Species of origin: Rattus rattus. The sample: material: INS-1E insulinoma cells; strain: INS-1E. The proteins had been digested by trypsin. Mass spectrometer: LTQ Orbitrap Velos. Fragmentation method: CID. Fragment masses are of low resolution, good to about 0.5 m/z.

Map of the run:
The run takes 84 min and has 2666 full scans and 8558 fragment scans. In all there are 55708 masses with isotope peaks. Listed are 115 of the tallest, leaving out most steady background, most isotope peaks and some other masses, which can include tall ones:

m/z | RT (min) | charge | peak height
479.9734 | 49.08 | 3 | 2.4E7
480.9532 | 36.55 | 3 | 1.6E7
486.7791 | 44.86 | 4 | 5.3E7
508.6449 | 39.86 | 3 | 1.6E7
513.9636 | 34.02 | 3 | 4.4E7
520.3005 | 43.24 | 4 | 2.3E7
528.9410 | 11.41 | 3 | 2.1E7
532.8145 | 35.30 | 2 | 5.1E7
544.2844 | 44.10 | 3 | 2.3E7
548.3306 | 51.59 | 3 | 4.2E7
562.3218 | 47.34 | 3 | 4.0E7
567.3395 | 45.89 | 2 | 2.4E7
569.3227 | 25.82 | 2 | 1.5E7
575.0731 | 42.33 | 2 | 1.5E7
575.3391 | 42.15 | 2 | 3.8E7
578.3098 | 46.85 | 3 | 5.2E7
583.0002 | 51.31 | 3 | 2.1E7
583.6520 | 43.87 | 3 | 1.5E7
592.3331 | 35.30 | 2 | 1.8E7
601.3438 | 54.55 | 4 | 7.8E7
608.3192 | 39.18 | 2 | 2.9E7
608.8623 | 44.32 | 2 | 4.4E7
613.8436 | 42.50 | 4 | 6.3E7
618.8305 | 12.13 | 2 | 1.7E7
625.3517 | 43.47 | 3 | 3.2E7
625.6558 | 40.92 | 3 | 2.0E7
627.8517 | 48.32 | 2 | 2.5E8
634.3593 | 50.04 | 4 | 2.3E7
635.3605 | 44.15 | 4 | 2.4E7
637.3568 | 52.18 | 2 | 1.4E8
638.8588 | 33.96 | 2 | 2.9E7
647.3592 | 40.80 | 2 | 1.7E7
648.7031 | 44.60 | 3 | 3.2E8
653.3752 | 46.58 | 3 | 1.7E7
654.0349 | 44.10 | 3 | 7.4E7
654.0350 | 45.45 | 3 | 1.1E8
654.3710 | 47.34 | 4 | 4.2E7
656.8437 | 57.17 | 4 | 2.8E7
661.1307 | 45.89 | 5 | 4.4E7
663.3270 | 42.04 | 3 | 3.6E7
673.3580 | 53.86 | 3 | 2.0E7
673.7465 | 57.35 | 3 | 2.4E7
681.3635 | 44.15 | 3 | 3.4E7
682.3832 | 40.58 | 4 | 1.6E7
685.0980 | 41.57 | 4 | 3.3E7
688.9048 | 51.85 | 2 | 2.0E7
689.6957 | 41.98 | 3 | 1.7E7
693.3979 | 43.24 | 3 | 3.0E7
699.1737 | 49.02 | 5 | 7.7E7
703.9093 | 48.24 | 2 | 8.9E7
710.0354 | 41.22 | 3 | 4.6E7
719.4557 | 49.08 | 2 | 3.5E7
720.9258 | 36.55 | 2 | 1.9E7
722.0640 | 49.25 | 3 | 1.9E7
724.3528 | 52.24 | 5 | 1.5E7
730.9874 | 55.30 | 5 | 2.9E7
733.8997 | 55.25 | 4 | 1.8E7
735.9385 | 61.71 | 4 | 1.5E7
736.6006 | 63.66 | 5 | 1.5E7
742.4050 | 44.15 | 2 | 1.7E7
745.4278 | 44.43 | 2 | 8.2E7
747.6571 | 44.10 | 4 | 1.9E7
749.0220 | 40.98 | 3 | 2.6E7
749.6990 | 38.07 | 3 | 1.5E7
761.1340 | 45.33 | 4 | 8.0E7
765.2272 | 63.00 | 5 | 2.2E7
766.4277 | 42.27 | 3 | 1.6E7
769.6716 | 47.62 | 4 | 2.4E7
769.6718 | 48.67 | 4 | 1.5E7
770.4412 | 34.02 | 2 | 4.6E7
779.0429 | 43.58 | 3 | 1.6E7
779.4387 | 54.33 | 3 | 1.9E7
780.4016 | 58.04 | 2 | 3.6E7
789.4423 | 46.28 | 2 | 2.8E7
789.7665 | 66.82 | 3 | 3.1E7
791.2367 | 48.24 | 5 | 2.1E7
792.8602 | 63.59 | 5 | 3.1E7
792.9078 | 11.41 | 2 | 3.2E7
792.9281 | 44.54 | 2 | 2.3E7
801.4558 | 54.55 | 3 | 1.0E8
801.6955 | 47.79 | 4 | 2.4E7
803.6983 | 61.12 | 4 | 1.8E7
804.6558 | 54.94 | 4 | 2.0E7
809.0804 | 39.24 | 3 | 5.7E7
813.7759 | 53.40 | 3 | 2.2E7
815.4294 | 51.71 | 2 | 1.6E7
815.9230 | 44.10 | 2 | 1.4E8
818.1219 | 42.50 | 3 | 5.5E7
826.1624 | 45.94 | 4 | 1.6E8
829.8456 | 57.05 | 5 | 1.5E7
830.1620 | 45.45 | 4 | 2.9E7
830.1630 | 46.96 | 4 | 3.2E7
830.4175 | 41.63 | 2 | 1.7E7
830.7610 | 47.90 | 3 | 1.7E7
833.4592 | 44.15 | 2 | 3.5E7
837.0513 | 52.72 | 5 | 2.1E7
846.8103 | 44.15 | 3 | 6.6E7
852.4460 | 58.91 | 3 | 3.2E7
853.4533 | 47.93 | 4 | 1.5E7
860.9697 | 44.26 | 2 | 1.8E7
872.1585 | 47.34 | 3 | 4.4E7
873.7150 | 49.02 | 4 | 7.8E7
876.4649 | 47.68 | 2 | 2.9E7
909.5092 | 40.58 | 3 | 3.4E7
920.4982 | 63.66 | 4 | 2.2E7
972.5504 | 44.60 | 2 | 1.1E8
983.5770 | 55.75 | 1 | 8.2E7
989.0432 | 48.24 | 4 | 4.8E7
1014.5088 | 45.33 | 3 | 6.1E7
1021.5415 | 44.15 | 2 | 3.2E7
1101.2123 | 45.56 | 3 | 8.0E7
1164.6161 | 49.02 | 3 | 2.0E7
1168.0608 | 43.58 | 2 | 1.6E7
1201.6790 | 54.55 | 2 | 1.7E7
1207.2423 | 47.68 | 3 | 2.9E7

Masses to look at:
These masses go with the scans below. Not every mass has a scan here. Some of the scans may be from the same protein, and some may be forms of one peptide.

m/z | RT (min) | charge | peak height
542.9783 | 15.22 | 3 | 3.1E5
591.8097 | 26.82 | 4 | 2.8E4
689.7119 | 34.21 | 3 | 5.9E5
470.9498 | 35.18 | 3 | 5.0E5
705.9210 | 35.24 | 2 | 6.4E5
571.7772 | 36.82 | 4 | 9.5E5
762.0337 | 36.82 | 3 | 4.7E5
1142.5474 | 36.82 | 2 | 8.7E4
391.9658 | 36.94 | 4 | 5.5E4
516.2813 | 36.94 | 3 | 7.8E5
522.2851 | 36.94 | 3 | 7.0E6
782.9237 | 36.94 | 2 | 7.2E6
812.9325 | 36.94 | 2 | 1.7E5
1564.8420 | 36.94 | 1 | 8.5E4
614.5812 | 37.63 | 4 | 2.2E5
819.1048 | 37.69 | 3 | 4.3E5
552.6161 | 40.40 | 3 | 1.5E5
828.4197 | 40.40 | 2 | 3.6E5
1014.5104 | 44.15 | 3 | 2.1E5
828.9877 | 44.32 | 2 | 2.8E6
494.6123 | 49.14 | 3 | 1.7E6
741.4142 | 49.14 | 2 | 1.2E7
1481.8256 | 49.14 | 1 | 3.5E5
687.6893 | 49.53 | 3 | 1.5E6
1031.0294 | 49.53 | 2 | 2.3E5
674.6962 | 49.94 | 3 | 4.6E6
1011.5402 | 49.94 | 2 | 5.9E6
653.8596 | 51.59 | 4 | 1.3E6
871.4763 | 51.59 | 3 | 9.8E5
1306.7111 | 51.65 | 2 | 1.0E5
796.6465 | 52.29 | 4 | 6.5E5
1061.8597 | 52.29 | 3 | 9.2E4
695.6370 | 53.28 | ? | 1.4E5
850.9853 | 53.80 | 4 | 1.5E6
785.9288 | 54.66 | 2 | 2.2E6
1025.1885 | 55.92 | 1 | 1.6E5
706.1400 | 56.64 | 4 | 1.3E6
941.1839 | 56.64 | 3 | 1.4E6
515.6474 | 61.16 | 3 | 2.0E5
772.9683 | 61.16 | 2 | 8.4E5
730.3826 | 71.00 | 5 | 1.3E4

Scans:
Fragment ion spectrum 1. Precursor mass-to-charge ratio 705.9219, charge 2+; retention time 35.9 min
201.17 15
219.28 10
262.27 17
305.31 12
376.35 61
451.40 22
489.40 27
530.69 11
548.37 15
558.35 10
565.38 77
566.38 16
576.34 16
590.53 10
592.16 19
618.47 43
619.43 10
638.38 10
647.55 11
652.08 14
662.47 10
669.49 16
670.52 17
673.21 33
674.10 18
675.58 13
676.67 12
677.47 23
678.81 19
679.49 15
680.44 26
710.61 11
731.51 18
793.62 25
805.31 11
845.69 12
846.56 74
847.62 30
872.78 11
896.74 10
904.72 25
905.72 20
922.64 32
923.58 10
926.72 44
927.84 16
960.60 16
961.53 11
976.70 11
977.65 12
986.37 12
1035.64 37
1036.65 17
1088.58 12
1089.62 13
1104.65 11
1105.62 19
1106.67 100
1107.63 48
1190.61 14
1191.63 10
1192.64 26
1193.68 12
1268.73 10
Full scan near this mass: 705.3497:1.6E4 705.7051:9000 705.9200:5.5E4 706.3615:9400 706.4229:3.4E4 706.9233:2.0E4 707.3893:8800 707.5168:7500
Peaks accounted for: b1 376.35; y1 451.40; b2 489.40; y2-NH3 548.37; y2 565.38; y2 isotope 566.38; a3 590.53; b3 618.47; b3 isotope 619.43; y3-H2O 662.47; y3 680.44; b4 731.51; y4 793.62; b5 846.56; b5 isotope 847.62; y5 922.64; y5 isotope 923.58; b6 960.60; b6 isotope 961.53; y6 1035.64; y6 isotope 1036.65
Proposed sequence: [iTRAQ8plex]-AIEIDNK[iTRAQ8plex] (confidence 0.99)
Protein: Mitochondrial import receptor subunit TOM70 (Tomm70, Q75Q39, Rattus norvegicus)

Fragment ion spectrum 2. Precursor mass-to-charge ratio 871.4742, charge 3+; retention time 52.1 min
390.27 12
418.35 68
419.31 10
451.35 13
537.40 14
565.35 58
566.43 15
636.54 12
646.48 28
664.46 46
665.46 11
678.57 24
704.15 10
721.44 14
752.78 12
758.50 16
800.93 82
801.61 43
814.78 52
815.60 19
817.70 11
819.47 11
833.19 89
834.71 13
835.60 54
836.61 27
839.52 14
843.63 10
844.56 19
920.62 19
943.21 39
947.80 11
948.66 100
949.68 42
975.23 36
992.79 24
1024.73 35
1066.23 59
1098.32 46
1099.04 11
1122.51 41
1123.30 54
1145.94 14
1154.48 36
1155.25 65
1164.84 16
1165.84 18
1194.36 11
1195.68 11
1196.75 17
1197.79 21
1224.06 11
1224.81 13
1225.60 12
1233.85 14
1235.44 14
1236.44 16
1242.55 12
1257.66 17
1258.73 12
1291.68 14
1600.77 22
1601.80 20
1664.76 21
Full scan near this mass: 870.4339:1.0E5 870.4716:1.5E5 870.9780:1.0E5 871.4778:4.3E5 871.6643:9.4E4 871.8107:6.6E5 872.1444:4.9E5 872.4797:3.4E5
Peaks accounted for: a1 390.27; b1 418.35; b1 isotope 419.31; y1 451.35; a2 537.40; b2 565.35; b2 isotope 566.43; a3 636.54; b3-H2O 646.48; b3 664.46; b3 isotope 665.46; y8^2+ 678.57; b4 721.44; b12^2+ 800.93; y11^2+ 833.19; b5 835.60; b5 isotope 836.61; a6 920.62; b6 948.66; b6 isotope 949.68; y14^2+ 975.23; y15^2+ 1024.73; y16^2+ 1098.32; y7 1242.55; b9 1257.66; b9 isotope 1258.73; b12 1600.77; b12 isotope 1601.80; y11 1664.76
Proposed sequence: [iTRAQ8plex]-LFVGNLPPDITEEEM[Oxidation]RK[iTRAQ8plex] (confidence 0.99)
Protein: Non-POU domain-containing octamer-binding protein (Nono, Q5FVM4, Rattus norvegicus)

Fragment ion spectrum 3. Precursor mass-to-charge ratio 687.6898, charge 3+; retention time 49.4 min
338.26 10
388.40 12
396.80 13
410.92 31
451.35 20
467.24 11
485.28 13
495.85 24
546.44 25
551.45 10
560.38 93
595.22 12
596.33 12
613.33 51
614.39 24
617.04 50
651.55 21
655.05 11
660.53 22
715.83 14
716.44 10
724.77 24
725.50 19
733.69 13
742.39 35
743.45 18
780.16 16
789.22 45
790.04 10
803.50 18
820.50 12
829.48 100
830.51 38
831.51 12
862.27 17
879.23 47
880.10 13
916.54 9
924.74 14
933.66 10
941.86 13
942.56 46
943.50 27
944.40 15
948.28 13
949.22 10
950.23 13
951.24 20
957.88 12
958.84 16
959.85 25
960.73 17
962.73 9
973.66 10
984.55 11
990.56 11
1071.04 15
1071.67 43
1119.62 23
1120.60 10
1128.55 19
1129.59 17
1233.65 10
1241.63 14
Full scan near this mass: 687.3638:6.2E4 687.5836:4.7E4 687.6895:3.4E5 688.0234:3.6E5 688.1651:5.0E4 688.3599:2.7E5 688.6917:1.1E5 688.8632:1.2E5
Peaks accounted for: y2 338.26; b4^2+ 410.92; y3-H2O or b5^2+ 467.24; y3 485.28; b6^2+ 495.85; b7-H2O^2+ 551.45; b7^2+ 560.38; y4-NH3 596.33; y4 613.33; y4 isotope 614.39; b8^2+ 617.04; b9-H2O^2+ 651.55; b9^2+ 660.53; y5 742.39; y5 isotope 743.45; b11^2+ 789.22; b4-NH3 803.50; b4 820.50; y6 829.48; y6 isotope 830.51; b5-NH3 916.54; b5 933.66; y7 942.56; y7 isotope 943.50; b6 990.56; y8 1071.67; b7 1119.62; b7 isotope 1120.60; y9 1128.55; y9 isotope 1129.59; y10 1241.63
Proposed sequence: [iTRAQ8plex]-TREELGELSEQFYR (confidence 0.99)
Protein: Lon protease homolog 2, peroxisomal (Lonp2, Q3MIB4, Rattus norvegicus)

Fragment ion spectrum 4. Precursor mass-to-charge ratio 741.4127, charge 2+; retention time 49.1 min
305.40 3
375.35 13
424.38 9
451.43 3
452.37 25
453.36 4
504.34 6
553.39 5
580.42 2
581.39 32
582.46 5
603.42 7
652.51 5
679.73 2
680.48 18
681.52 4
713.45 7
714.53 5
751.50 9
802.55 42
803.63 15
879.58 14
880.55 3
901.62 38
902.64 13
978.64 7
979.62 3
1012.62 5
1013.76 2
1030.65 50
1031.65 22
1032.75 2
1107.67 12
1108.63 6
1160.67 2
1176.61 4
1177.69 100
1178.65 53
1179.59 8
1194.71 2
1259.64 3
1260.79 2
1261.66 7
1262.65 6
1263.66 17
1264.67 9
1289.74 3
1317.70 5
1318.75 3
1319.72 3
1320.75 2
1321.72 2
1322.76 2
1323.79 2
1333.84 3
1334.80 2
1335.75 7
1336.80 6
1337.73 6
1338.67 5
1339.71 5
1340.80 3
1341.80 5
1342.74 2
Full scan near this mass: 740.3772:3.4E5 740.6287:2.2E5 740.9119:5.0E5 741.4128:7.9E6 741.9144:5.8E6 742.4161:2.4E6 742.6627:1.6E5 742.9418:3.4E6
Peaks accounted for: y3 375.35; a1 424.38; y8^2+ 451.43; b1 452.37; b1 isotope 453.36; y4 504.34; a2 553.39; b2 581.39; b2 isotope 582.46; y5 603.42; a3 652.51; b3 680.48; b3 isotope 681.52; y6-H2O 713.45; b4 751.50; y7 802.55; y7 isotope 803.63; b5 879.58; b5 isotope 880.55; y8 901.62; y8 isotope 902.64; b6 978.64; b6 isotope 979.62; y9-H2O 1012.62; y9-H2O isotope 1013.76; y9 1030.65; y9 isotope 1031.65; b7 1107.67; b7 isotope 1108.63; b8-H2O 1176.61; b8-NH3 1177.69; b8-NH3 isotope 1178.65; b8 1194.71; b9-H2O 1289.74
Proposed sequence: [iTRAQ8plex]-FEVAQVESLR (confidence 0.99)
Protein: Nucleoprotein TPR (Tpr, F1MA98, Rattus norvegicus)

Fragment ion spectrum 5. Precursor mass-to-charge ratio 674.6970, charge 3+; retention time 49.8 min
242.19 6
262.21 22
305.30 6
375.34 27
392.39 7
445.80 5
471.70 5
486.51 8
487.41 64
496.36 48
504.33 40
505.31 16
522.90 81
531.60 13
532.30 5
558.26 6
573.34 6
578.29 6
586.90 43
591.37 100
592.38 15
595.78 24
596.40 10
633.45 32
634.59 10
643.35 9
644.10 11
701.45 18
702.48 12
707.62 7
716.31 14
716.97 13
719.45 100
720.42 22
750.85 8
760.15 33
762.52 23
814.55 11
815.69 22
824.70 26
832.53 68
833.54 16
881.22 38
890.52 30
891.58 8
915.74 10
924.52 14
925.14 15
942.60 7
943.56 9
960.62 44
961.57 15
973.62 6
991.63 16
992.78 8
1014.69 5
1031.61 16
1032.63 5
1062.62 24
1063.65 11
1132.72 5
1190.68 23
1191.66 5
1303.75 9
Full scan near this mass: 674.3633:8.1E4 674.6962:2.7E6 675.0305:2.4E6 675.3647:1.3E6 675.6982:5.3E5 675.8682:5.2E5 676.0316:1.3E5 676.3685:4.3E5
Peaks accounted for: y2 262.21; y3 375.34; b1 392.39; b5^2+ 445.80; b2-H2O 487.41; b6^2+ 496.36; y4 504.33; b7-H2O^2+ 522.90; y5-H2O 573.34; b8-H2O^2+ 586.90; y5 591.37; y5 isotope 592.38; b8^2+ 595.78; b3 633.45; b3 isotope 634.59; b9-H2O^2+ 643.35; y6-H2O 701.45; b10-H2O^2+ 707.62; b10^2+ 716.31; y6 719.45; y6 isotope 720.42; b11^2+ 760.15; b4 762.52; b12-H2O^2+ or y14^2+ 815.69; b12^2+ 824.70; y7 832.53; y7 isotope 833.54; b13^2+ 881.22; b5 890.52; b5 isotope 891.58; b14-H2O^2+ 915.74; b14^2+ 924.52; y8-H2O 942.60; y8-NH3 943.56; y8 960.62; y8 isotope 961.57; b6-H2O 973.62; b6 991.63; b6 isotope 992.78; y9 1031.61; y9 isotope 1032.63; b7 1062.62; b7 isotope 1063.65; y10 1132.72; b8 1190.68; b8 isotope 1191.66; b9 1303.75
Proposed sequence: [iTRAQ8plex]-SLQEQTAQLQSELSR (confidence 0.99)
Protein: Nucleoprotein TPR (Tpr, F1MA98, Rattus norvegicus)

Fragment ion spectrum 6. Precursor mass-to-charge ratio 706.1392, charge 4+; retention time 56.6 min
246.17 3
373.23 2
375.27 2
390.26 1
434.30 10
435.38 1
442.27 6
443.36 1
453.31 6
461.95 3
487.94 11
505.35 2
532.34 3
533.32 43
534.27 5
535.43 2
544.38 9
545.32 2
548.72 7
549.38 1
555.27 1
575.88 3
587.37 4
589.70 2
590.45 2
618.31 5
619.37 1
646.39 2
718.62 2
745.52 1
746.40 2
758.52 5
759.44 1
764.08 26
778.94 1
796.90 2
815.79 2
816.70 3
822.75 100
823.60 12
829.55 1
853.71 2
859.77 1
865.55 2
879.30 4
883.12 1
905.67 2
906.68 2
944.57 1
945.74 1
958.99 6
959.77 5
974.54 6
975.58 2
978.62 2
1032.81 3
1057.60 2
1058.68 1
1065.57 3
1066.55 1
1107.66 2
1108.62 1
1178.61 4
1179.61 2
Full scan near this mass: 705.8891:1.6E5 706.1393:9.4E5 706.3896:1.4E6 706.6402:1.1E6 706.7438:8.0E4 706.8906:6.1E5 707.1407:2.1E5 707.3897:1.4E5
Peaks accounted for: y2 246.17; b1 434.30; b1 isotope 435.38; a2 505.35; b2 533.32; b2 isotope 534.27; y12^3+ 548.72; y5 587.37; b4 758.52; b4 isotope 759.44; y17^3+ 764.08; y12^2+ 822.75; y13^2+ 879.30; y14^2+ 958.99; y15^2+ 1032.81; y9 1057.60; y9 isotope 1058.68; b6 1065.57; b6 isotope 1066.55; b7 1178.61; b7 isotope 1179.61
Proposed sequence: [iTRAQ8plex]-EVPQM[Oxidation]C[Carbamidomethyl]IPGK[iTRAQ8plex]IEEVVLEAR (confidence 0.99)
Protein: Glycogen debranching enzyme (Agl, A6HVA9, Rattus norvegicus)

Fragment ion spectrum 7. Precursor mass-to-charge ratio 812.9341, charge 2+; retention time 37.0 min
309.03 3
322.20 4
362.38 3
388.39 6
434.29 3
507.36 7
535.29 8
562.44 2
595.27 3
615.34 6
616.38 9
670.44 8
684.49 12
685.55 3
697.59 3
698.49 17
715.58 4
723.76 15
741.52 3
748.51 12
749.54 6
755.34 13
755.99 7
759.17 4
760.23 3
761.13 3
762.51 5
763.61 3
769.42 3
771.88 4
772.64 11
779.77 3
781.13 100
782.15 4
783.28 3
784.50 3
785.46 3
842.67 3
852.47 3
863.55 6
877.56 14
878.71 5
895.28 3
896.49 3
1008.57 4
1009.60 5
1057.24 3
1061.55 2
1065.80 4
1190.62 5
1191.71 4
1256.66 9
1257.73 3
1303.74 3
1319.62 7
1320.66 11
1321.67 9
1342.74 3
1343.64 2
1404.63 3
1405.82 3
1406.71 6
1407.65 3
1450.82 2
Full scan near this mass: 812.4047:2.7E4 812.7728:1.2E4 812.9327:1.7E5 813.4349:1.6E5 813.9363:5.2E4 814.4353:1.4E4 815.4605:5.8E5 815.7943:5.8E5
Peaks accounted for: y2 322.20; b1 434.29; b3 684.49; b3 isotope 685.55; b4 781.13; b4 isotope 782.15; a5 852.47; b6-H2O 1009.60; b7 1190.62; b8 1303.74; b9 1450.82
Proposed sequence: [iTRAQ8plex]-ESYPVFYLFR (confidence 0.35)
Protein: Endoplasmic reticulum resident protein 29 (Erp29, P52555, Rattus norvegicus), if the peptide is right

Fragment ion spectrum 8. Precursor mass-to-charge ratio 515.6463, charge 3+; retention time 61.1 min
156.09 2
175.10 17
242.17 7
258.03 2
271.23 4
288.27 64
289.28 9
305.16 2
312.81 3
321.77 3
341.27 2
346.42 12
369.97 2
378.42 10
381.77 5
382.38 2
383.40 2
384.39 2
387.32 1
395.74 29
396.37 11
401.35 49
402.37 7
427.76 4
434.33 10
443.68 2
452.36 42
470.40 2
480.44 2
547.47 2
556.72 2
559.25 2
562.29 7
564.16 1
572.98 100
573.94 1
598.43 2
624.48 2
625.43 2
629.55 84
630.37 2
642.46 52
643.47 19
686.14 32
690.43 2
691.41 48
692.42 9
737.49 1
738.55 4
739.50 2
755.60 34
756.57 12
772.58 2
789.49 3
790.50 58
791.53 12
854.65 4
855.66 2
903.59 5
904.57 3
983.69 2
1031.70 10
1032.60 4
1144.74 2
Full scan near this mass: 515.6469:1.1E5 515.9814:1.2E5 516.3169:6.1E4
Peaks accounted for: y1 175.10; y2-NH3 271.23; y2 288.27; y5-H2O^2+ 312.81; y5^2+ 321.77; b3^2+ 346.42; y6^2+ 378.42; y3-H2O 383.40; y3-NH3 384.39; b4^2+ 395.74; y3 401.35; y3 isotope 402.37; y7^2+ 427.76; b1 434.33; b5^2+ 452.36; b2 562.29; b7^2+ 572.98; y5-NH3 625.43; b8^2+ 629.55; y5 642.46; y5 isotope 643.47; b9^2+ 686.14; b3 691.41; b3 isotope 692.42; y6-NH3 738.55; y6-NH3 isotope 739.50; y6 755.60; y6 isotope 756.57; b4 790.50; b4 isotope 791.53; y7 854.65; y7 isotope 855.66; b5 903.59; b5 isotope 904.57; y8 983.69; b6 1031.70; b6 isotope 1032.60; b7 1144.74
Proposed sequence: [iTRAQ8plex]-EQEVLQLLIR (confidence 0.99)
Protein: Ankyrin repeat domain containing 50 (Ankrd50, F1LWB9, Rattus norvegicus)

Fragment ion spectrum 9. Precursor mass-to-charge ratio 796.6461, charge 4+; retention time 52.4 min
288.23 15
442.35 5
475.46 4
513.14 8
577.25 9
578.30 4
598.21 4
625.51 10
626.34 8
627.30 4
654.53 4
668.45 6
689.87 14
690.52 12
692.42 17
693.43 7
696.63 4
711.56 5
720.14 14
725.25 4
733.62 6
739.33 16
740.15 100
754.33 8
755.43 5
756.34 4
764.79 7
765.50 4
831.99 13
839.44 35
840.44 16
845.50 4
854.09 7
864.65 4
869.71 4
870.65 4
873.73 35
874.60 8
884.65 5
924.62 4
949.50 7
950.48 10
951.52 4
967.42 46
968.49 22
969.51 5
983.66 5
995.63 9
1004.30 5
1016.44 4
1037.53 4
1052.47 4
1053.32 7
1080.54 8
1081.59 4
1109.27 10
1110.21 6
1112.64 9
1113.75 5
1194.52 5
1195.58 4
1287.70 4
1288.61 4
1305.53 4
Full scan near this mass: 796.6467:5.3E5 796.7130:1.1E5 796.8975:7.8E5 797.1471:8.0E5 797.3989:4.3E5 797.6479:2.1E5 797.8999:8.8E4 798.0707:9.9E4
Peaks accounted for: y2 288.23; b1 442.35; y5 577.25; y5 isotope 578.30; b8^2+ 625.51; b3 668.45; b9^2+ 689.87; y6 692.42; y6 isotope 693.43; y12^2+ 720.14; b10^2+ or y13-H2O^2+ 739.33; y7 839.44; y7 isotope 840.44; y15^2+ 854.09; b13^2+ 873.73; b5 884.65; y8-H2O 949.50; y8-NH3 950.48; y8-NH3 isotope 951.52; y8 967.42; y8 isotope 968.49; b6 983.66; b15^2+ 995.63; b16^2+ 1052.47; y9 1080.54; y9 isotope 1081.59; b17^2+ 1109.27; b7 1112.64; b7 isotope 1113.75; y10 1194.52; y10 isotope 1195.58
Proposed sequence: [iTRAQ8plex]-HLISEVEHEVNPGPM[Oxidation]NIQFDSSDLR (confidence 0.99)
Protein: Neutral amino acid transporter 9 (Slc38a9, Q3B8Q3, Rattus norvegicus)

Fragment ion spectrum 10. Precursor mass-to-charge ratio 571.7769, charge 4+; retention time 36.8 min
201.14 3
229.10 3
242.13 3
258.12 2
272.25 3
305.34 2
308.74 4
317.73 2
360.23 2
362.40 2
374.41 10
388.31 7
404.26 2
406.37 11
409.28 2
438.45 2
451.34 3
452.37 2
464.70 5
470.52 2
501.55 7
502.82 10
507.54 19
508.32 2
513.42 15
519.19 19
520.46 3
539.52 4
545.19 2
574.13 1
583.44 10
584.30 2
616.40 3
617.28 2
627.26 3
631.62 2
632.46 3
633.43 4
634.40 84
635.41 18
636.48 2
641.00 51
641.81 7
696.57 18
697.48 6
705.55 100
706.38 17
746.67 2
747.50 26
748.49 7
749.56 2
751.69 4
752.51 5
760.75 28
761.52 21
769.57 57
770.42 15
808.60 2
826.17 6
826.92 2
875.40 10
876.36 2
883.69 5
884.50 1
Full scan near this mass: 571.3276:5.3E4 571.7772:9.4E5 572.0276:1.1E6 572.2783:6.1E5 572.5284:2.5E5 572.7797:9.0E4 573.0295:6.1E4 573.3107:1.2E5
Peaks accounted for: y2 272.25; b4^2+ 374.41; b1 406.37; y3 409.28; b6^2+ 502.82; y12^3+ 513.42; b2 or y8^2+ 519.19; y9^2+ 583.44; b3 634.40; b3 isotope 635.41; y10^2+ 641.00; y11-H2O^2+ 696.57; y11^2+ 705.55; b4 747.50; b4 isotope 748.49; y12^2+ 769.57; b5 875.40; b5 isotope 876.36
Proposed sequence: [iTRAQ8plex]-TLDIQEDENDNHFHPR (confidence 0.99)
Protein: Fibronectin type III domain containing 3B (Fndc3b, A0ABK0LL52, Rattus norvegicus)

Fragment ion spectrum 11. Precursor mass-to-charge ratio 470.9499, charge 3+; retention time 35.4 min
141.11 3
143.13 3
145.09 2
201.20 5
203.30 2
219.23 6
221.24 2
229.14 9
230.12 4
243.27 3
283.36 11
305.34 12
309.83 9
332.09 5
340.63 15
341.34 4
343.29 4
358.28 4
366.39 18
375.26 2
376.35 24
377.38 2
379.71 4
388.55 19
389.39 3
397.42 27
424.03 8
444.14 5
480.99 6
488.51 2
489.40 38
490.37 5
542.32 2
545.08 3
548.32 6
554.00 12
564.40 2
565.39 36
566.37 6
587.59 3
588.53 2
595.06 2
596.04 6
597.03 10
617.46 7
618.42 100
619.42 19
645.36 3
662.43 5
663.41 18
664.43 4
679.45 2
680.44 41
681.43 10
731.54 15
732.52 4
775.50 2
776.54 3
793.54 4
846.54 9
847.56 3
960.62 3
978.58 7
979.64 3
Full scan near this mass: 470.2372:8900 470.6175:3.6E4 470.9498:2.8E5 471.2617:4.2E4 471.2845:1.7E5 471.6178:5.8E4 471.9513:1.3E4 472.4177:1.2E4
The same neutral mass as scan 1, in a different charge state. Shared peaks include scan 1's b2, b3, b4, b5, b6, y2, y3 and y4.
Peaks accounted for: y2^2+ 283.36; b3^2+ 309.83; b4^2+ 366.39; b1 376.35; b1 isotope 377.38; y4^2+ 397.42; b6^2+ 480.99; b2 489.40; b2 isotope 490.37; y2 565.39; y2 isotope 566.37; b3 618.42; b3 isotope 619.42; y3-H2O 662.43; y3-NH3 663.41; y3-NH3 isotope 664.43; y3 680.44; y3 isotope 681.43; b4 731.54; b4 isotope 732.52; y4-H2O 775.50; y4-NH3 776.54; y4 793.54; b5 846.54; b5 isotope 847.56; b6 960.62
Proposed sequence: [iTRAQ8plex]-AIEIDNK[iTRAQ8plex] (confidence 0.99)
Protein: Mitochondrial import receptor subunit TOM70 (Tomm70, Q75Q39, Rattus norvegicus)

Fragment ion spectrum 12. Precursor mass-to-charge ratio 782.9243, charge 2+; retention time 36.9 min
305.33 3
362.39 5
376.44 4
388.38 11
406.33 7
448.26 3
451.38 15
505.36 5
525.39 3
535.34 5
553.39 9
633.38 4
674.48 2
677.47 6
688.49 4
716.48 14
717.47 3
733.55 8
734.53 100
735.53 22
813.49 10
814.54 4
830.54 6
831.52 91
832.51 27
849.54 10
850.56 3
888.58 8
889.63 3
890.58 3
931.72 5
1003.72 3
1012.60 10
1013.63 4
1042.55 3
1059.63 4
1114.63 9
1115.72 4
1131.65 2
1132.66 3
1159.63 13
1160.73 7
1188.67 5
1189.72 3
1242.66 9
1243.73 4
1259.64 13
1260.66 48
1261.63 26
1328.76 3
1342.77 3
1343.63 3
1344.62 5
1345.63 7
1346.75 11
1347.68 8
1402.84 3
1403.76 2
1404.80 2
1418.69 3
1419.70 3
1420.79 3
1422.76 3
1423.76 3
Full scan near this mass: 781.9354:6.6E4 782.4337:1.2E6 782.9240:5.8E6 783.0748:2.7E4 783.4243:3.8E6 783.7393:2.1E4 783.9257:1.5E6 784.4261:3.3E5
Peaks accounted for: b1 406.33; y1 451.38; a2 525.39; b2-H2O 535.34; b2 553.39; y3 677.47; a3 688.49; b3 716.48; y4 734.53; y4 isotope 735.53; b4-H2O 813.49; b4-H2O isotope 814.54; b4 831.52; y5 849.54; y5 isotope 850.56; b5 888.58; b5 isotope 889.63; y6 1012.60; y6 isotope 1013.63; b7 1114.63; b7 isotope 1115.72; y7 1159.63; y7 isotope 1160.73
Proposed sequence: [iTRAQ8plex]-TFYDGPEK[iTRAQ8plex] (confidence 0.99)
Protein: NADH dehydrogenase [ubiquinone] 1 beta subcomplex subunit 5, mitochondrial (Ndufb5, D4A565, Rattus norvegicus)

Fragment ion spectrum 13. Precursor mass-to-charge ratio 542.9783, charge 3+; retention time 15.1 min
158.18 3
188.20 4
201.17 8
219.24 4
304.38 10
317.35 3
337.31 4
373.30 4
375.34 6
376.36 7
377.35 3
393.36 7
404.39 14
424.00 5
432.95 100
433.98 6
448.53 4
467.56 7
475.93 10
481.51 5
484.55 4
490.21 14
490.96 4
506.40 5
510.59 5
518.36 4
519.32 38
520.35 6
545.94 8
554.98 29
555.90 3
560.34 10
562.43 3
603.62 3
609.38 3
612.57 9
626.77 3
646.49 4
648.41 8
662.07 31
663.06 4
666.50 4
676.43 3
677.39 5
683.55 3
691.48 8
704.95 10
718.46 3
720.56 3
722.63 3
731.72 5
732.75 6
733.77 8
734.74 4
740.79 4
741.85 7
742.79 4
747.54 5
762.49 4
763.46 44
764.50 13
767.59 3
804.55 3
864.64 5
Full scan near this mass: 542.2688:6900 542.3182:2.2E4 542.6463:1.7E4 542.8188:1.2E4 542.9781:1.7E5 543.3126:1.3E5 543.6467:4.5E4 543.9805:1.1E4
Peaks accounted for: y1-NH3 158.18; y3 375.34; a1 376.36; b1 404.39; y5^2+ 432.95; y6^2+ 490.21; b2 519.32; b2 isotope 520.35; y7-H2O^2+ 545.94; y7^2+ 554.98; y8^2+ 612.57; b3 648.41; b7^2+ 683.55; b4 763.46; b4 isotope 764.50; y5 864.64
Proposed sequence: [iTRAQ8plex]-VDEN[Deamidated]GK[iTRAQ8plex]ISR (confidence 0.98)
Protein: Ubiquitin-ribosomal protein eS31 fusion protein (Rps27a, P62982, Rattus norvegicus)

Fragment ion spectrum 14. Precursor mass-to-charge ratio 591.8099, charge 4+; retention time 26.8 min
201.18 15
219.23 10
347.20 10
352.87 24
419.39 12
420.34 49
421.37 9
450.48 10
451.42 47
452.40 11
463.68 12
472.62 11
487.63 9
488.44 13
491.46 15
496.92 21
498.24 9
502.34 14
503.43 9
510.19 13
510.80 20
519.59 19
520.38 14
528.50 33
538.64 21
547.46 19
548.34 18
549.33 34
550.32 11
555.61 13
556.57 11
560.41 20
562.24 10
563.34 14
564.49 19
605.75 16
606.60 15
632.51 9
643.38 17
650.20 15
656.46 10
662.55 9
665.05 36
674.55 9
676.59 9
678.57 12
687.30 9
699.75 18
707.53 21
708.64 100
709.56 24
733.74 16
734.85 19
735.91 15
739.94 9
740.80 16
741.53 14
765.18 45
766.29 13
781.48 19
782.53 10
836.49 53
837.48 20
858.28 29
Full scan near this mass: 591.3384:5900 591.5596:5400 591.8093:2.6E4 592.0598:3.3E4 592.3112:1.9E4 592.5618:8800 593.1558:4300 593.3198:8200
Peaks accounted for: b1 420.34; b1 isotope 421.37; y5^2+ 528.50; b2 549.33; b2 isotope 550.32; y8^2+ 665.05; b4 707.53; y9^2+ 708.64; y10^2+ 765.18; b5 836.49; b5 isotope 837.48; y12^2+ 858.28
Proposed sequence: [iTRAQ8plex]-DETGELSSADEK[iTRAQ8plex]RYR (confidence 0.99)
Protein: Regulator of nonsense transcripts 1 (Upf1, A0A0U1RS25, Rattus norvegicus)

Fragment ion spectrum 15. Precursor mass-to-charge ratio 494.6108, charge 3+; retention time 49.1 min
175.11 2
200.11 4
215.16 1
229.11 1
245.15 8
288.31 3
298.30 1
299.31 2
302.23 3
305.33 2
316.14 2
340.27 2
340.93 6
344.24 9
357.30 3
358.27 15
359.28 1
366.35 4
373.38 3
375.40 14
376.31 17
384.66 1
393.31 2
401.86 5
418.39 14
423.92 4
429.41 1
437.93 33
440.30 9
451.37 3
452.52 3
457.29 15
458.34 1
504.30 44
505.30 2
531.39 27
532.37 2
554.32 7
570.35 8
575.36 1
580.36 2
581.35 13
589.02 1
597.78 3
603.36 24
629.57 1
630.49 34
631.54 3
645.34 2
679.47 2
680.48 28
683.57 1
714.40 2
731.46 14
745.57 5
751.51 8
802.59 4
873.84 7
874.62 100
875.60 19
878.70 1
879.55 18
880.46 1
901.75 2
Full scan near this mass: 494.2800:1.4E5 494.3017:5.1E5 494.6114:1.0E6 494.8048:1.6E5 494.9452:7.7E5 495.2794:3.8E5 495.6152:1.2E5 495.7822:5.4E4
Same neutral mass as scan 4, at another charge and at about the same time. Recurring here: that scan's b3, b4, b5, y3, y4, y5, y7 and y8^2+.
Peaks accounted for: y2 288.31; y5^2+ 302.23; y3-NH3 358.27; y3-NH3 isotope 359.28; y6^2+ 366.35; y3 375.40; b4^2+ 376.31; y7^2+ 401.86; b5^2+ 440.30; y8^2+ 451.37; y4 504.30; y4 isotope 505.30; b7^2+ 554.32; b2 581.35; b8^2+ 597.78; y5 603.36; b3 680.48; y6 731.46; b4 751.51; y7 802.59; b5 879.55; b5 isotope 880.46
Proposed sequence: [iTRAQ8plex]-FEVAQVESLR (confidence 0.99)
Protein: Nucleoprotein TPR (Tpr, F1MA98, Rattus norvegicus)

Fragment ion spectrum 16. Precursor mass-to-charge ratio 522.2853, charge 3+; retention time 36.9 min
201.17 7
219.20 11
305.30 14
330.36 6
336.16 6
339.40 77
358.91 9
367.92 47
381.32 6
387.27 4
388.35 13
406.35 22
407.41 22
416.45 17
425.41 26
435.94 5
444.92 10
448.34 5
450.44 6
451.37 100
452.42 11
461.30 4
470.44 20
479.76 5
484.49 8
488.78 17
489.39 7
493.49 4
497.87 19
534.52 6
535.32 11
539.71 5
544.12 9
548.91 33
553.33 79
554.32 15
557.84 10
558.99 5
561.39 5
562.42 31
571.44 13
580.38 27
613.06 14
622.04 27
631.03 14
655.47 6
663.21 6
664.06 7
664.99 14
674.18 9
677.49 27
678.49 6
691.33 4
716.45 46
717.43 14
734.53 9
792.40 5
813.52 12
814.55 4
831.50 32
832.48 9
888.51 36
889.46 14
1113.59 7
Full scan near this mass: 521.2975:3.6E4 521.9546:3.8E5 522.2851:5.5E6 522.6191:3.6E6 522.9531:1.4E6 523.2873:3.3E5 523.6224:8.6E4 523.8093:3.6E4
Same neutral mass as scan 12, in a different charge state and at about the same time. The peaks in common include scan 12's b1, b2, b3, b4, b5, y1, y3 and y4.
Peaks accounted for: y3^2+ 339.40; y4-H2O^2+ or b3^2+ 358.91; y4^2+ 367.92; b1 406.35; b4-H2O^2+ 407.41; b4^2+ or y5-H2O^2+ 416.45; y5^2+ 425.41; b5-H2O^2+ 435.94; b5^2+ 444.92; y1 451.37; y1 isotope 452.42; b6-H2O^2+ 484.49; b6^2+ 493.49; y6-H2O^2+ 497.87; b2-H2O 535.32; b7-H2O^2+ 548.91; b2 553.33; b2 isotope 554.32; b7^2+ 557.84; y2-H2O 562.42; y7-H2O^2+ 571.44; y2 580.38; y3 677.49; y3 isotope 678.49; b3 716.45; b3 isotope 717.43; y4 734.53; b4 831.50; b4 isotope 832.48; b5 888.51; b5 isotope 889.46
Proposed sequence: [iTRAQ8plex]-TFYDGPEK[iTRAQ8plex] (confidence 0.99)
Protein: NADH dehydrogenase [ubiquinone] 1 beta subcomplex subunit 5, mitochondrial (Ndufb5, D4A565, Rattus norvegicus)

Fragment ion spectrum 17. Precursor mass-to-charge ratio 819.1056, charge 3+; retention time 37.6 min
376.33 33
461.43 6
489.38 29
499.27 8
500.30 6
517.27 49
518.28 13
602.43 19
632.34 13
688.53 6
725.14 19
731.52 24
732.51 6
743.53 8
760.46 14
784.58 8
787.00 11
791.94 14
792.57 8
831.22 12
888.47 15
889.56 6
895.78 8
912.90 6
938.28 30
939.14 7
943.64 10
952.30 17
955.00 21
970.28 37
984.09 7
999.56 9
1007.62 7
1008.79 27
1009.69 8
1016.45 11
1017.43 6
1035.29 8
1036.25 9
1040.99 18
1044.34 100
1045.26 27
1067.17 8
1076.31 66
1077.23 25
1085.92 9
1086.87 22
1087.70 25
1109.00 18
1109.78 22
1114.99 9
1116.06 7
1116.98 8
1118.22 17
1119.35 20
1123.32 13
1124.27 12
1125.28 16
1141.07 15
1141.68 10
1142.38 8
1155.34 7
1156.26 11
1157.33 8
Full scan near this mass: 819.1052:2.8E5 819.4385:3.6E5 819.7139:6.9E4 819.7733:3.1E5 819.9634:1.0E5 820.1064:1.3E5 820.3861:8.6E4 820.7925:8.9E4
Peaks accounted for: b1 376.33; a2 461.43; b2 489.38; y4-H2O 499.27; y4 517.27; y4 isotope 518.28; b3 602.43; y5 632.34; y9^2+ 725.14; b4 731.52; b4 isotope 732.51; y6 760.46; b8^2+ 784.58; y7 888.47; y7 isotope 889.56; b11^2+ 970.28; y13^2+ 984.09; b6 1007.62; y8 1016.45; y8 isotope 1017.43; b14^2+ 1141.07
Proposed sequence: [iTRAQ8plex]-ALIEM[Oxidation]EK[iTRAQ8plex]QQQDQVDR (confidence 0.99)
Protein: Non-POU domain-containing octamer-binding protein (Nono, Q5FVM4, Rattus norvegicus)

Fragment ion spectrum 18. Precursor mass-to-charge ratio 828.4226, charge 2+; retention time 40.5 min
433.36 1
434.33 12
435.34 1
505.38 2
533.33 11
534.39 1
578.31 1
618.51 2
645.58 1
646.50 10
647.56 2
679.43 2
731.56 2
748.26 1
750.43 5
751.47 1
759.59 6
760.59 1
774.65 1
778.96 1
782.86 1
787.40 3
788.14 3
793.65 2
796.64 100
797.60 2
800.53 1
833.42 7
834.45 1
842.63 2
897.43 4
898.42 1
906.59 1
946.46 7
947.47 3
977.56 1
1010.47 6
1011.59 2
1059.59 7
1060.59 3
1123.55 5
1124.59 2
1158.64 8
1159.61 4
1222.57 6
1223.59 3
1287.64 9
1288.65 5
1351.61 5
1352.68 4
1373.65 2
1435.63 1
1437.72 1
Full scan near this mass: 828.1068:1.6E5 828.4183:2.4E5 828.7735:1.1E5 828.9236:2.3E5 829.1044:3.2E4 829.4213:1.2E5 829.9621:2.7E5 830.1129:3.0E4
Peaks accounted for: b1 434.33; b1 isotope 435.34; a2 505.38; b2 533.33; b2 isotope 534.39; y4 578.31; b3 646.50; b3 isotope 647.56; y5 679.43; y6 750.43; y6 isotope 751.47; b4 759.59; b4 isotope 760.59; y7 897.43; y7 isotope 898.42; b5 906.59; y8 1010.47; y8 isotope 1011.59; y9 1123.55; y9 isotope 1124.59; y10 1222.57; y10 isotope 1223.59; b9 1352.68
Proposed sequence: [iTRAQ8plex]-EVIIM[Oxidation]ATNC[Carbamidomethyl]ER (confidence 0.99)
Protein: Zinc finger protein ZPR1 (Zpr1, A6J476, Rattus norvegicus)

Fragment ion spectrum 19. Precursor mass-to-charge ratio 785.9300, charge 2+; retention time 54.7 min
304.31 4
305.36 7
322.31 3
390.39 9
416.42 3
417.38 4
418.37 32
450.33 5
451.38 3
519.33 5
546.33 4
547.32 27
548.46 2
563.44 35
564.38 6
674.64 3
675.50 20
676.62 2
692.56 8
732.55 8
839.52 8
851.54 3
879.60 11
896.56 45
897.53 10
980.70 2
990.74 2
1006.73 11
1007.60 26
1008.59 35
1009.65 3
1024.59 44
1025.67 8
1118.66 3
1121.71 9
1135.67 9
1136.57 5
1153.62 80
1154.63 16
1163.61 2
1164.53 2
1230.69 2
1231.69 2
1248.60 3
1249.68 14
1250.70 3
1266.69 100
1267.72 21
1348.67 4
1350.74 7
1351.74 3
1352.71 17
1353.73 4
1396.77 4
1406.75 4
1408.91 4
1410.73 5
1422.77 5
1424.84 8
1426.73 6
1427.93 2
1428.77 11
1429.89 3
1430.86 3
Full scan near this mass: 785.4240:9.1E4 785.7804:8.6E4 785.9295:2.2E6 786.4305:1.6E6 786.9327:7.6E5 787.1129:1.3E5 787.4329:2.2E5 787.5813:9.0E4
Peaks accounted for: y2-H2O 304.31; y2 322.31; a1 390.39; b1 418.37; y3 450.33; a2 519.33; y4-NH3 546.33; b2 547.32; b2 isotope 548.46; y4 563.44; y4 isotope 564.38; b3 675.50; b3 isotope 676.62; y5 692.56; b4 732.55; y6 839.52; a5 851.54; b5 879.60; y7 896.56; y7 isotope 897.53; a6 980.70; b6-H2O 990.74; y8-NH3 1007.60; b6 1008.59; b6 isotope 1009.65; y8 1024.59; y8 isotope 1025.67; b7 1121.71; y9-H2O 1135.67; y9 1153.62; y9 isotope 1154.63; b8-H2O 1231.69; b8 1249.68; b8 isotope 1250.70; b9 1396.77
Proposed sequence: [iTRAQ8plex]-LEQGFELQFR (confidence 0.99)
Protein: Glycogen debranching enzyme (Agl, A6HVA9, Rattus norvegicus)

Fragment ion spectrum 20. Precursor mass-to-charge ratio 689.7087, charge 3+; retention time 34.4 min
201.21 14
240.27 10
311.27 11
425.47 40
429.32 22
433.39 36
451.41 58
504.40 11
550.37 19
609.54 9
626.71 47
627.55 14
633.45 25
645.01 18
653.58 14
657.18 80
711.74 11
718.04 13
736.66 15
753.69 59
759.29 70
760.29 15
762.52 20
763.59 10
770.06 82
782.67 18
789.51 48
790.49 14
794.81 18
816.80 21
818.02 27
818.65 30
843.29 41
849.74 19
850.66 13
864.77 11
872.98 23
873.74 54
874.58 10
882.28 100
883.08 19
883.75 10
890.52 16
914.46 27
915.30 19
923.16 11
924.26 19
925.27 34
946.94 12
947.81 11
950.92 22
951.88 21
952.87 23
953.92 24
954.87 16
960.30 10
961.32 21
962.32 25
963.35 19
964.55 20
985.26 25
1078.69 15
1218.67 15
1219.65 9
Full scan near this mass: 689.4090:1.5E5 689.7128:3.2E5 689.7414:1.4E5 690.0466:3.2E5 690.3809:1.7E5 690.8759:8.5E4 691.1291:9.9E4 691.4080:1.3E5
Peaks accounted for: y4^2+ 425.47; b1 433.39; b2 504.40; b3 633.45; y8^2+ 653.58; y9^2+ 718.04; y3 736.66; b4 762.52; b4 isotope 763.59; y10^2+ 782.67; y11^2+ 818.02; y4 849.74; y4 isotope 850.66; b10-H2O^2+ 873.74; b10^2+ 882.28; b5 890.52; b11^2+ 946.94; y5 964.55; y6 1078.69; b8 1218.67; b8 isotope 1219.65
Proposed sequence: [iTRAQ8plex]-QAEEQVNDLK[iTRAQ8plex]ER (confidence 0.90)
Protein: Nucleoprotein TPR (Tpr, F1MA98, Rattus norvegicus)

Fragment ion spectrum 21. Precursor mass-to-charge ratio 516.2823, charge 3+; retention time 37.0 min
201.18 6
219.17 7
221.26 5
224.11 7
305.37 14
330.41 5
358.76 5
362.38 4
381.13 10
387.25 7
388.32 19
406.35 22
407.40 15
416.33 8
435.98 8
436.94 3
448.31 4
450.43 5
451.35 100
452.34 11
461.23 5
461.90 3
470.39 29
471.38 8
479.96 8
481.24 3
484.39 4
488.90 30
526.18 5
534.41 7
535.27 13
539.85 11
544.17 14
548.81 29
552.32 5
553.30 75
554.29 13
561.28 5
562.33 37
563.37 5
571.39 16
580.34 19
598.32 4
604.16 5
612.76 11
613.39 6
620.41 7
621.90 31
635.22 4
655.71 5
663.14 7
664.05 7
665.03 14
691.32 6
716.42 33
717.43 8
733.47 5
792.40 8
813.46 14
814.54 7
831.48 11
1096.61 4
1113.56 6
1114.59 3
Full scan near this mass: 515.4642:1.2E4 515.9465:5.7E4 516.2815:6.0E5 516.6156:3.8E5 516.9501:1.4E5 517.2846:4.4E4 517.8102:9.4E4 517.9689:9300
Against scan 12, the neutral mass is about 18.01 Da lighter. Shared peaks include that scan's b1, b2, b3 and y1. Shifted by that mass: scan 12's b4 to 813.46, b7 to 1096.61, y5 to 831.48.
Peaks accounted for: b1 406.35; y5^2+ 416.33; b5^2+ 435.98; y1 451.35; y1 isotope 452.34; b6^2+ 484.39; y6-H2O^2+ 488.90; b2-H2O 535.27; b7-H2O^2+ 539.85; b7^2+ 548.81; b2 553.30; b2 isotope 554.29; y2-H2O or y7-H2O^2+ 562.33; y7^2+ 571.39; y2 580.34; b3 716.42; b4 813.46; b4 isotope 814.54; y5 831.48; b7 1096.61
Proposed sequence: [iTRAQ8plex]-TFYD[Dehydrated]GPEK[iTRAQ8plex] (confidence 0.90)
Protein: NADH dehydrogenase [ubiquinone] 1 beta subcomplex subunit 5, mitochondrial (Ndufb5, D4A565, Rattus norvegicus)

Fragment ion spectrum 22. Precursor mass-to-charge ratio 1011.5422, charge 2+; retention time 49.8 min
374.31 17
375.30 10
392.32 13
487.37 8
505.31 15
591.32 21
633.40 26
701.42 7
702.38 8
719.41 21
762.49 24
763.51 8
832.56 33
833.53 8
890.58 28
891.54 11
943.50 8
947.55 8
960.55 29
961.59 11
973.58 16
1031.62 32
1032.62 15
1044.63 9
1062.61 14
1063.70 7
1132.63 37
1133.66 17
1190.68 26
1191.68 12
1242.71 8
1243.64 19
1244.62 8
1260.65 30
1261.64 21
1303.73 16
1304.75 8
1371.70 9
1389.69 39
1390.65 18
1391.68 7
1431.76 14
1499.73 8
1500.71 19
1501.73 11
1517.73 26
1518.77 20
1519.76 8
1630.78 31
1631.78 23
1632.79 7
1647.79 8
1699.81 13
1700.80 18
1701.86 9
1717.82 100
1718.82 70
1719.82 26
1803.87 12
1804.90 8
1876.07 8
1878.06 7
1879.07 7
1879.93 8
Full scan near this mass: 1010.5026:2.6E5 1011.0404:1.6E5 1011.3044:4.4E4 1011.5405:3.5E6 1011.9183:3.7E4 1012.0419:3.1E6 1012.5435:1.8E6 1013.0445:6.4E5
The same neutral mass as scan 5, in a different charge state and at about the same time. Recurring here: that scan's b9, y3, y5, y6, y7, y8, y9 and y10.
Peaks accounted for: y3 375.30; b1 392.32; b2 505.31; y5 591.32; b3 633.40; y6-H2O 701.42; y6-NH3 702.38; y6 719.41; b4 762.49; b4 isotope 763.51; y7 832.56; y7 isotope 833.53; b5 890.58; b5 isotope 891.54; y8-NH3 943.50; y8 960.55; y8 isotope 961.59; b6-H2O 973.58; y9 1031.62; y9 isotope 1032.62; b7-H2O 1044.63; b7 1062.61; b7 isotope 1063.70; y10 1132.63; y10 isotope 1133.66; b8 1190.68; b8 isotope 1191.68; y11-H2O 1242.71; y11-NH3 1243.64; y11-NH3 isotope 1244.62; y11 1260.65; y11 isotope 1261.64; b9 1303.73; b9 isotope 1304.75; y12-H2O 1371.70; y12 1389.69; y12 isotope 1390.65; b10 1431.76; y13-H2O 1499.73; y13-NH3 or b11-H2O 1500.71; y13 1517.73; y14 1630.78; y14 isotope 1631.78; b12 1647.79
Proposed sequence: [iTRAQ8plex]-SLQEQTAQLQSELSR (confidence 0.99)
Protein: Nucleoprotein TPR (Tpr, F1MA98, Rattus norvegicus)

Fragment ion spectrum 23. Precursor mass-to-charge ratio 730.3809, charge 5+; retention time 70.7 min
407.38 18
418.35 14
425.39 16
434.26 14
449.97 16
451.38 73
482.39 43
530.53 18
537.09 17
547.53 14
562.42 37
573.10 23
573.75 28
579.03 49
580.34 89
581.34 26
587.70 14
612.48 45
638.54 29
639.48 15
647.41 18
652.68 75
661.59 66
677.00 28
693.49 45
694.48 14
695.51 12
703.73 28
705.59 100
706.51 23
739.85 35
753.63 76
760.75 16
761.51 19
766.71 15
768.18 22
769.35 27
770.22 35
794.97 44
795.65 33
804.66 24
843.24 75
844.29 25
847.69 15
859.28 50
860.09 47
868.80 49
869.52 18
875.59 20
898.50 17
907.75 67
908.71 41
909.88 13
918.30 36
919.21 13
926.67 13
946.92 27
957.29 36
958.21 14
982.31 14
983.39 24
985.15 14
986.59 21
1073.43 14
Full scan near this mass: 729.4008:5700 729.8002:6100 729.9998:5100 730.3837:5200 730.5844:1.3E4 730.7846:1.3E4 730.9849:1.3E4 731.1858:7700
Peaks accounted for: b4^2+ 407.38; y4^2+ 425.39; b1 434.26; y1 451.38; b2 547.53; y2 580.34; y2 isotope 581.34; b8^2+ 661.59; y8^2+ 677.00; y3 693.49; y3 isotope 694.48; y9^2+ 705.59; b10^2+ 753.63; y19^3+ 859.28; b12^2+ 868.80; y12^2+ 907.75; b13^2+ 918.30; b5 926.67; y13^2+ 957.29; b6 1073.43
Proposed sequence: [iTRAQ8plex]-ELHEIFTFLATEVEM[Oxidation]QGEM[Oxidation]INRIEK[iTRAQ8plex] (confidence 0.99)
Protein: Syntaxin-4 (Stx4, Q08850, Rattus norvegicus)

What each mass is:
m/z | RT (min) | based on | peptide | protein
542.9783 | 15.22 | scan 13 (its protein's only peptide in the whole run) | [iTRAQ8plex]-VDEN[Deamidated]GK[iTRAQ8plex]ISR | Rps27a (rests on one peptide)
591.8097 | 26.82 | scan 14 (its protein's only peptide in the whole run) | [iTRAQ8plex]-DETGELSSADEK[iTRAQ8plex]RYR | Upf1 (rests on one peptide)
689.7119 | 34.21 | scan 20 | [iTRAQ8plex]-QAEEQVNDLK[iTRAQ8plex]ER | Tpr
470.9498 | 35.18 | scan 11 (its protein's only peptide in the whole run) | [iTRAQ8plex]-AIEIDNK[iTRAQ8plex] | Tomm70 (rests on one peptide)
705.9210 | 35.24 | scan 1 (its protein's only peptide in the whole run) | [iTRAQ8plex]-AIEIDNK[iTRAQ8plex] | Tomm70 (rests on one peptide)
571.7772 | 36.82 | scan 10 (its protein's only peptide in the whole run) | [iTRAQ8plex]-TLDIQEDENDNHFHPR | Fndc3b (rests on one peptide)
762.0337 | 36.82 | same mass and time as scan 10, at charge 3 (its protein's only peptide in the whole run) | [iTRAQ8plex]-TLDIQEDENDNHFHPR | Fndc3b (rests on one peptide)
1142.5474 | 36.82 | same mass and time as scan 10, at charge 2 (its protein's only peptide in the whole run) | [iTRAQ8plex]-TLDIQEDENDNHFHPR | Fndc3b (rests on one peptide)
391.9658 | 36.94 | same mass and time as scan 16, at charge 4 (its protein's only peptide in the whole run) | [iTRAQ8plex]-TFYDGPEK[iTRAQ8plex] | Ndufb5 (rests on one peptide)
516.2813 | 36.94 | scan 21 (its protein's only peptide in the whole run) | [iTRAQ8plex]-TFYD[Dehydrated]GPEK[iTRAQ8plex] | Ndufb5 (rests on one peptide)
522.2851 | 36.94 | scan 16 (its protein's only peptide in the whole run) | [iTRAQ8plex]-TFYDGPEK[iTRAQ8plex] | Ndufb5 (rests on one peptide)
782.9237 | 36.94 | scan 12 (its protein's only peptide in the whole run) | [iTRAQ8plex]-TFYDGPEK[iTRAQ8plex] | Ndufb5 (rests on one peptide)
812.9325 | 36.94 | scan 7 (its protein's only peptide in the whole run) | [iTRAQ8plex]-ESYPVFYLFR (only a guess) | Erp29, if the peptide is right (rests on one peptide)
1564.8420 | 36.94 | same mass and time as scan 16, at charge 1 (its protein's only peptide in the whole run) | [iTRAQ8plex]-TFYDGPEK[iTRAQ8plex] | Ndufb5 (rests on one peptide)
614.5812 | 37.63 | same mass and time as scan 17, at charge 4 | [iTRAQ8plex]-ALIEM[Oxidation]EK[iTRAQ8plex]QQQDQVDR | Nono
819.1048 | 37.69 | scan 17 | [iTRAQ8plex]-ALIEM[Oxidation]EK[iTRAQ8plex]QQQDQVDR | Nono
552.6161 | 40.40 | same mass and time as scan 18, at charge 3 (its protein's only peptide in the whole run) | [iTRAQ8plex]-EVIIM[Oxidation]ATNC[Carbamidomethyl]ER | Zpr1 (rests on one peptide)
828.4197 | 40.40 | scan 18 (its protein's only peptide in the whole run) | [iTRAQ8plex]-EVIIM[Oxidation]ATNC[Carbamidomethyl]ER | Zpr1 (rests on one peptide)
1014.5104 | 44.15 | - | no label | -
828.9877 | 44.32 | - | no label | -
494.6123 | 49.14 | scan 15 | [iTRAQ8plex]-FEVAQVESLR | Tpr
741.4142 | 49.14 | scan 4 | [iTRAQ8plex]-FEVAQVESLR | Tpr
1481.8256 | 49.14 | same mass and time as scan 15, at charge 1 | [iTRAQ8plex]-FEVAQVESLR | Tpr
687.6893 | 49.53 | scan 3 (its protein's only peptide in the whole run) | [iTRAQ8plex]-TREELGELSEQFYR | Lonp2 (rests on one peptide)
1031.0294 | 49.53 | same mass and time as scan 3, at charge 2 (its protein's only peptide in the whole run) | [iTRAQ8plex]-TREELGELSEQFYR | Lonp2 (rests on one peptide)
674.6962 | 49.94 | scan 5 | [iTRAQ8plex]-SLQEQTAQLQSELSR | Tpr
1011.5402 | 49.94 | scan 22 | [iTRAQ8plex]-SLQEQTAQLQSELSR | Tpr
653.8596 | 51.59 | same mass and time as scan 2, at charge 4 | [iTRAQ8plex]-LFVGNLPPDITEEEM[Oxidation]RK[iTRAQ8plex] | Nono
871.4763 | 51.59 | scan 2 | [iTRAQ8plex]-LFVGNLPPDITEEEM[Oxidation]RK[iTRAQ8plex] | Nono
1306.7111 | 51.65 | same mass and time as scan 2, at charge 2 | [iTRAQ8plex]-LFVGNLPPDITEEEM[Oxidation]RK[iTRAQ8plex] | Nono
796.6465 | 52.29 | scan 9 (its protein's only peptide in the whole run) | [iTRAQ8plex]-HLISEVEHEVNPGPM[Oxidation]NIQFDSSDLR | Slc38a9 (rests on one peptide)
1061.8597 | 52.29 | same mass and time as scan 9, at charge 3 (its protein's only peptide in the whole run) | [iTRAQ8plex]-HLISEVEHEVNPGPM[Oxidation]NIQFDSSDLR | Slc38a9 (rests on one peptide)
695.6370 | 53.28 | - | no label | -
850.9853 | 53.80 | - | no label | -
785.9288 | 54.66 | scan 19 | [iTRAQ8plex]-LEQGFELQFR | Agl
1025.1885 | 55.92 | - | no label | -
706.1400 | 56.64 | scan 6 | [iTRAQ8plex]-EVPQM[Oxidation]C[Carbamidomethyl]IPGK[iTRAQ8plex]IEEVVLEAR | Agl
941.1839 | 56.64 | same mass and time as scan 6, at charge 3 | [iTRAQ8plex]-EVPQM[Oxidation]C[Carbamidomethyl]IPGK[iTRAQ8plex]IEEVVLEAR | Agl
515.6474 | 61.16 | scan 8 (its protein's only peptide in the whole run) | [iTRAQ8plex]-EQEVLQLLIR | Ankrd50 (rests on one peptide)
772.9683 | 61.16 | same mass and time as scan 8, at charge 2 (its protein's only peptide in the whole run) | [iTRAQ8plex]-EQEVLQLLIR | Ankrd50 (rests on one peptide)
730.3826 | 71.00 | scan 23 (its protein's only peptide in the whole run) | [iTRAQ8plex]-ELHEIFTFLATEVEM[Oxidation]QGEM[Oxidation]INRIEK[iTRAQ8plex] | Stx4 (rests on one peptide)

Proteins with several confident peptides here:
- Scans 2 and 17: 2 peptides of Non-POU domain-containing octamer-binding protein (Nono, Q5FVM4, Rattus norvegicus). These scans cover residues 81-97 and 278-292 of its 476 residues.
- Scans 4, 5, 15, 20 and 22: 3 peptides of Nucleoprotein TPR (Tpr, F1MA98, Rattus norvegicus). These scans cover residues 943-954, 1214-1223 and 1512-1526 of its 2360 residues.
- Scans 6 and 19: 2 peptides of Glycogen debranching enzyme (Agl, A6HVA9, Rattus norvegicus). These scans cover residues 25-34 and 762-780 of its 1532 residues.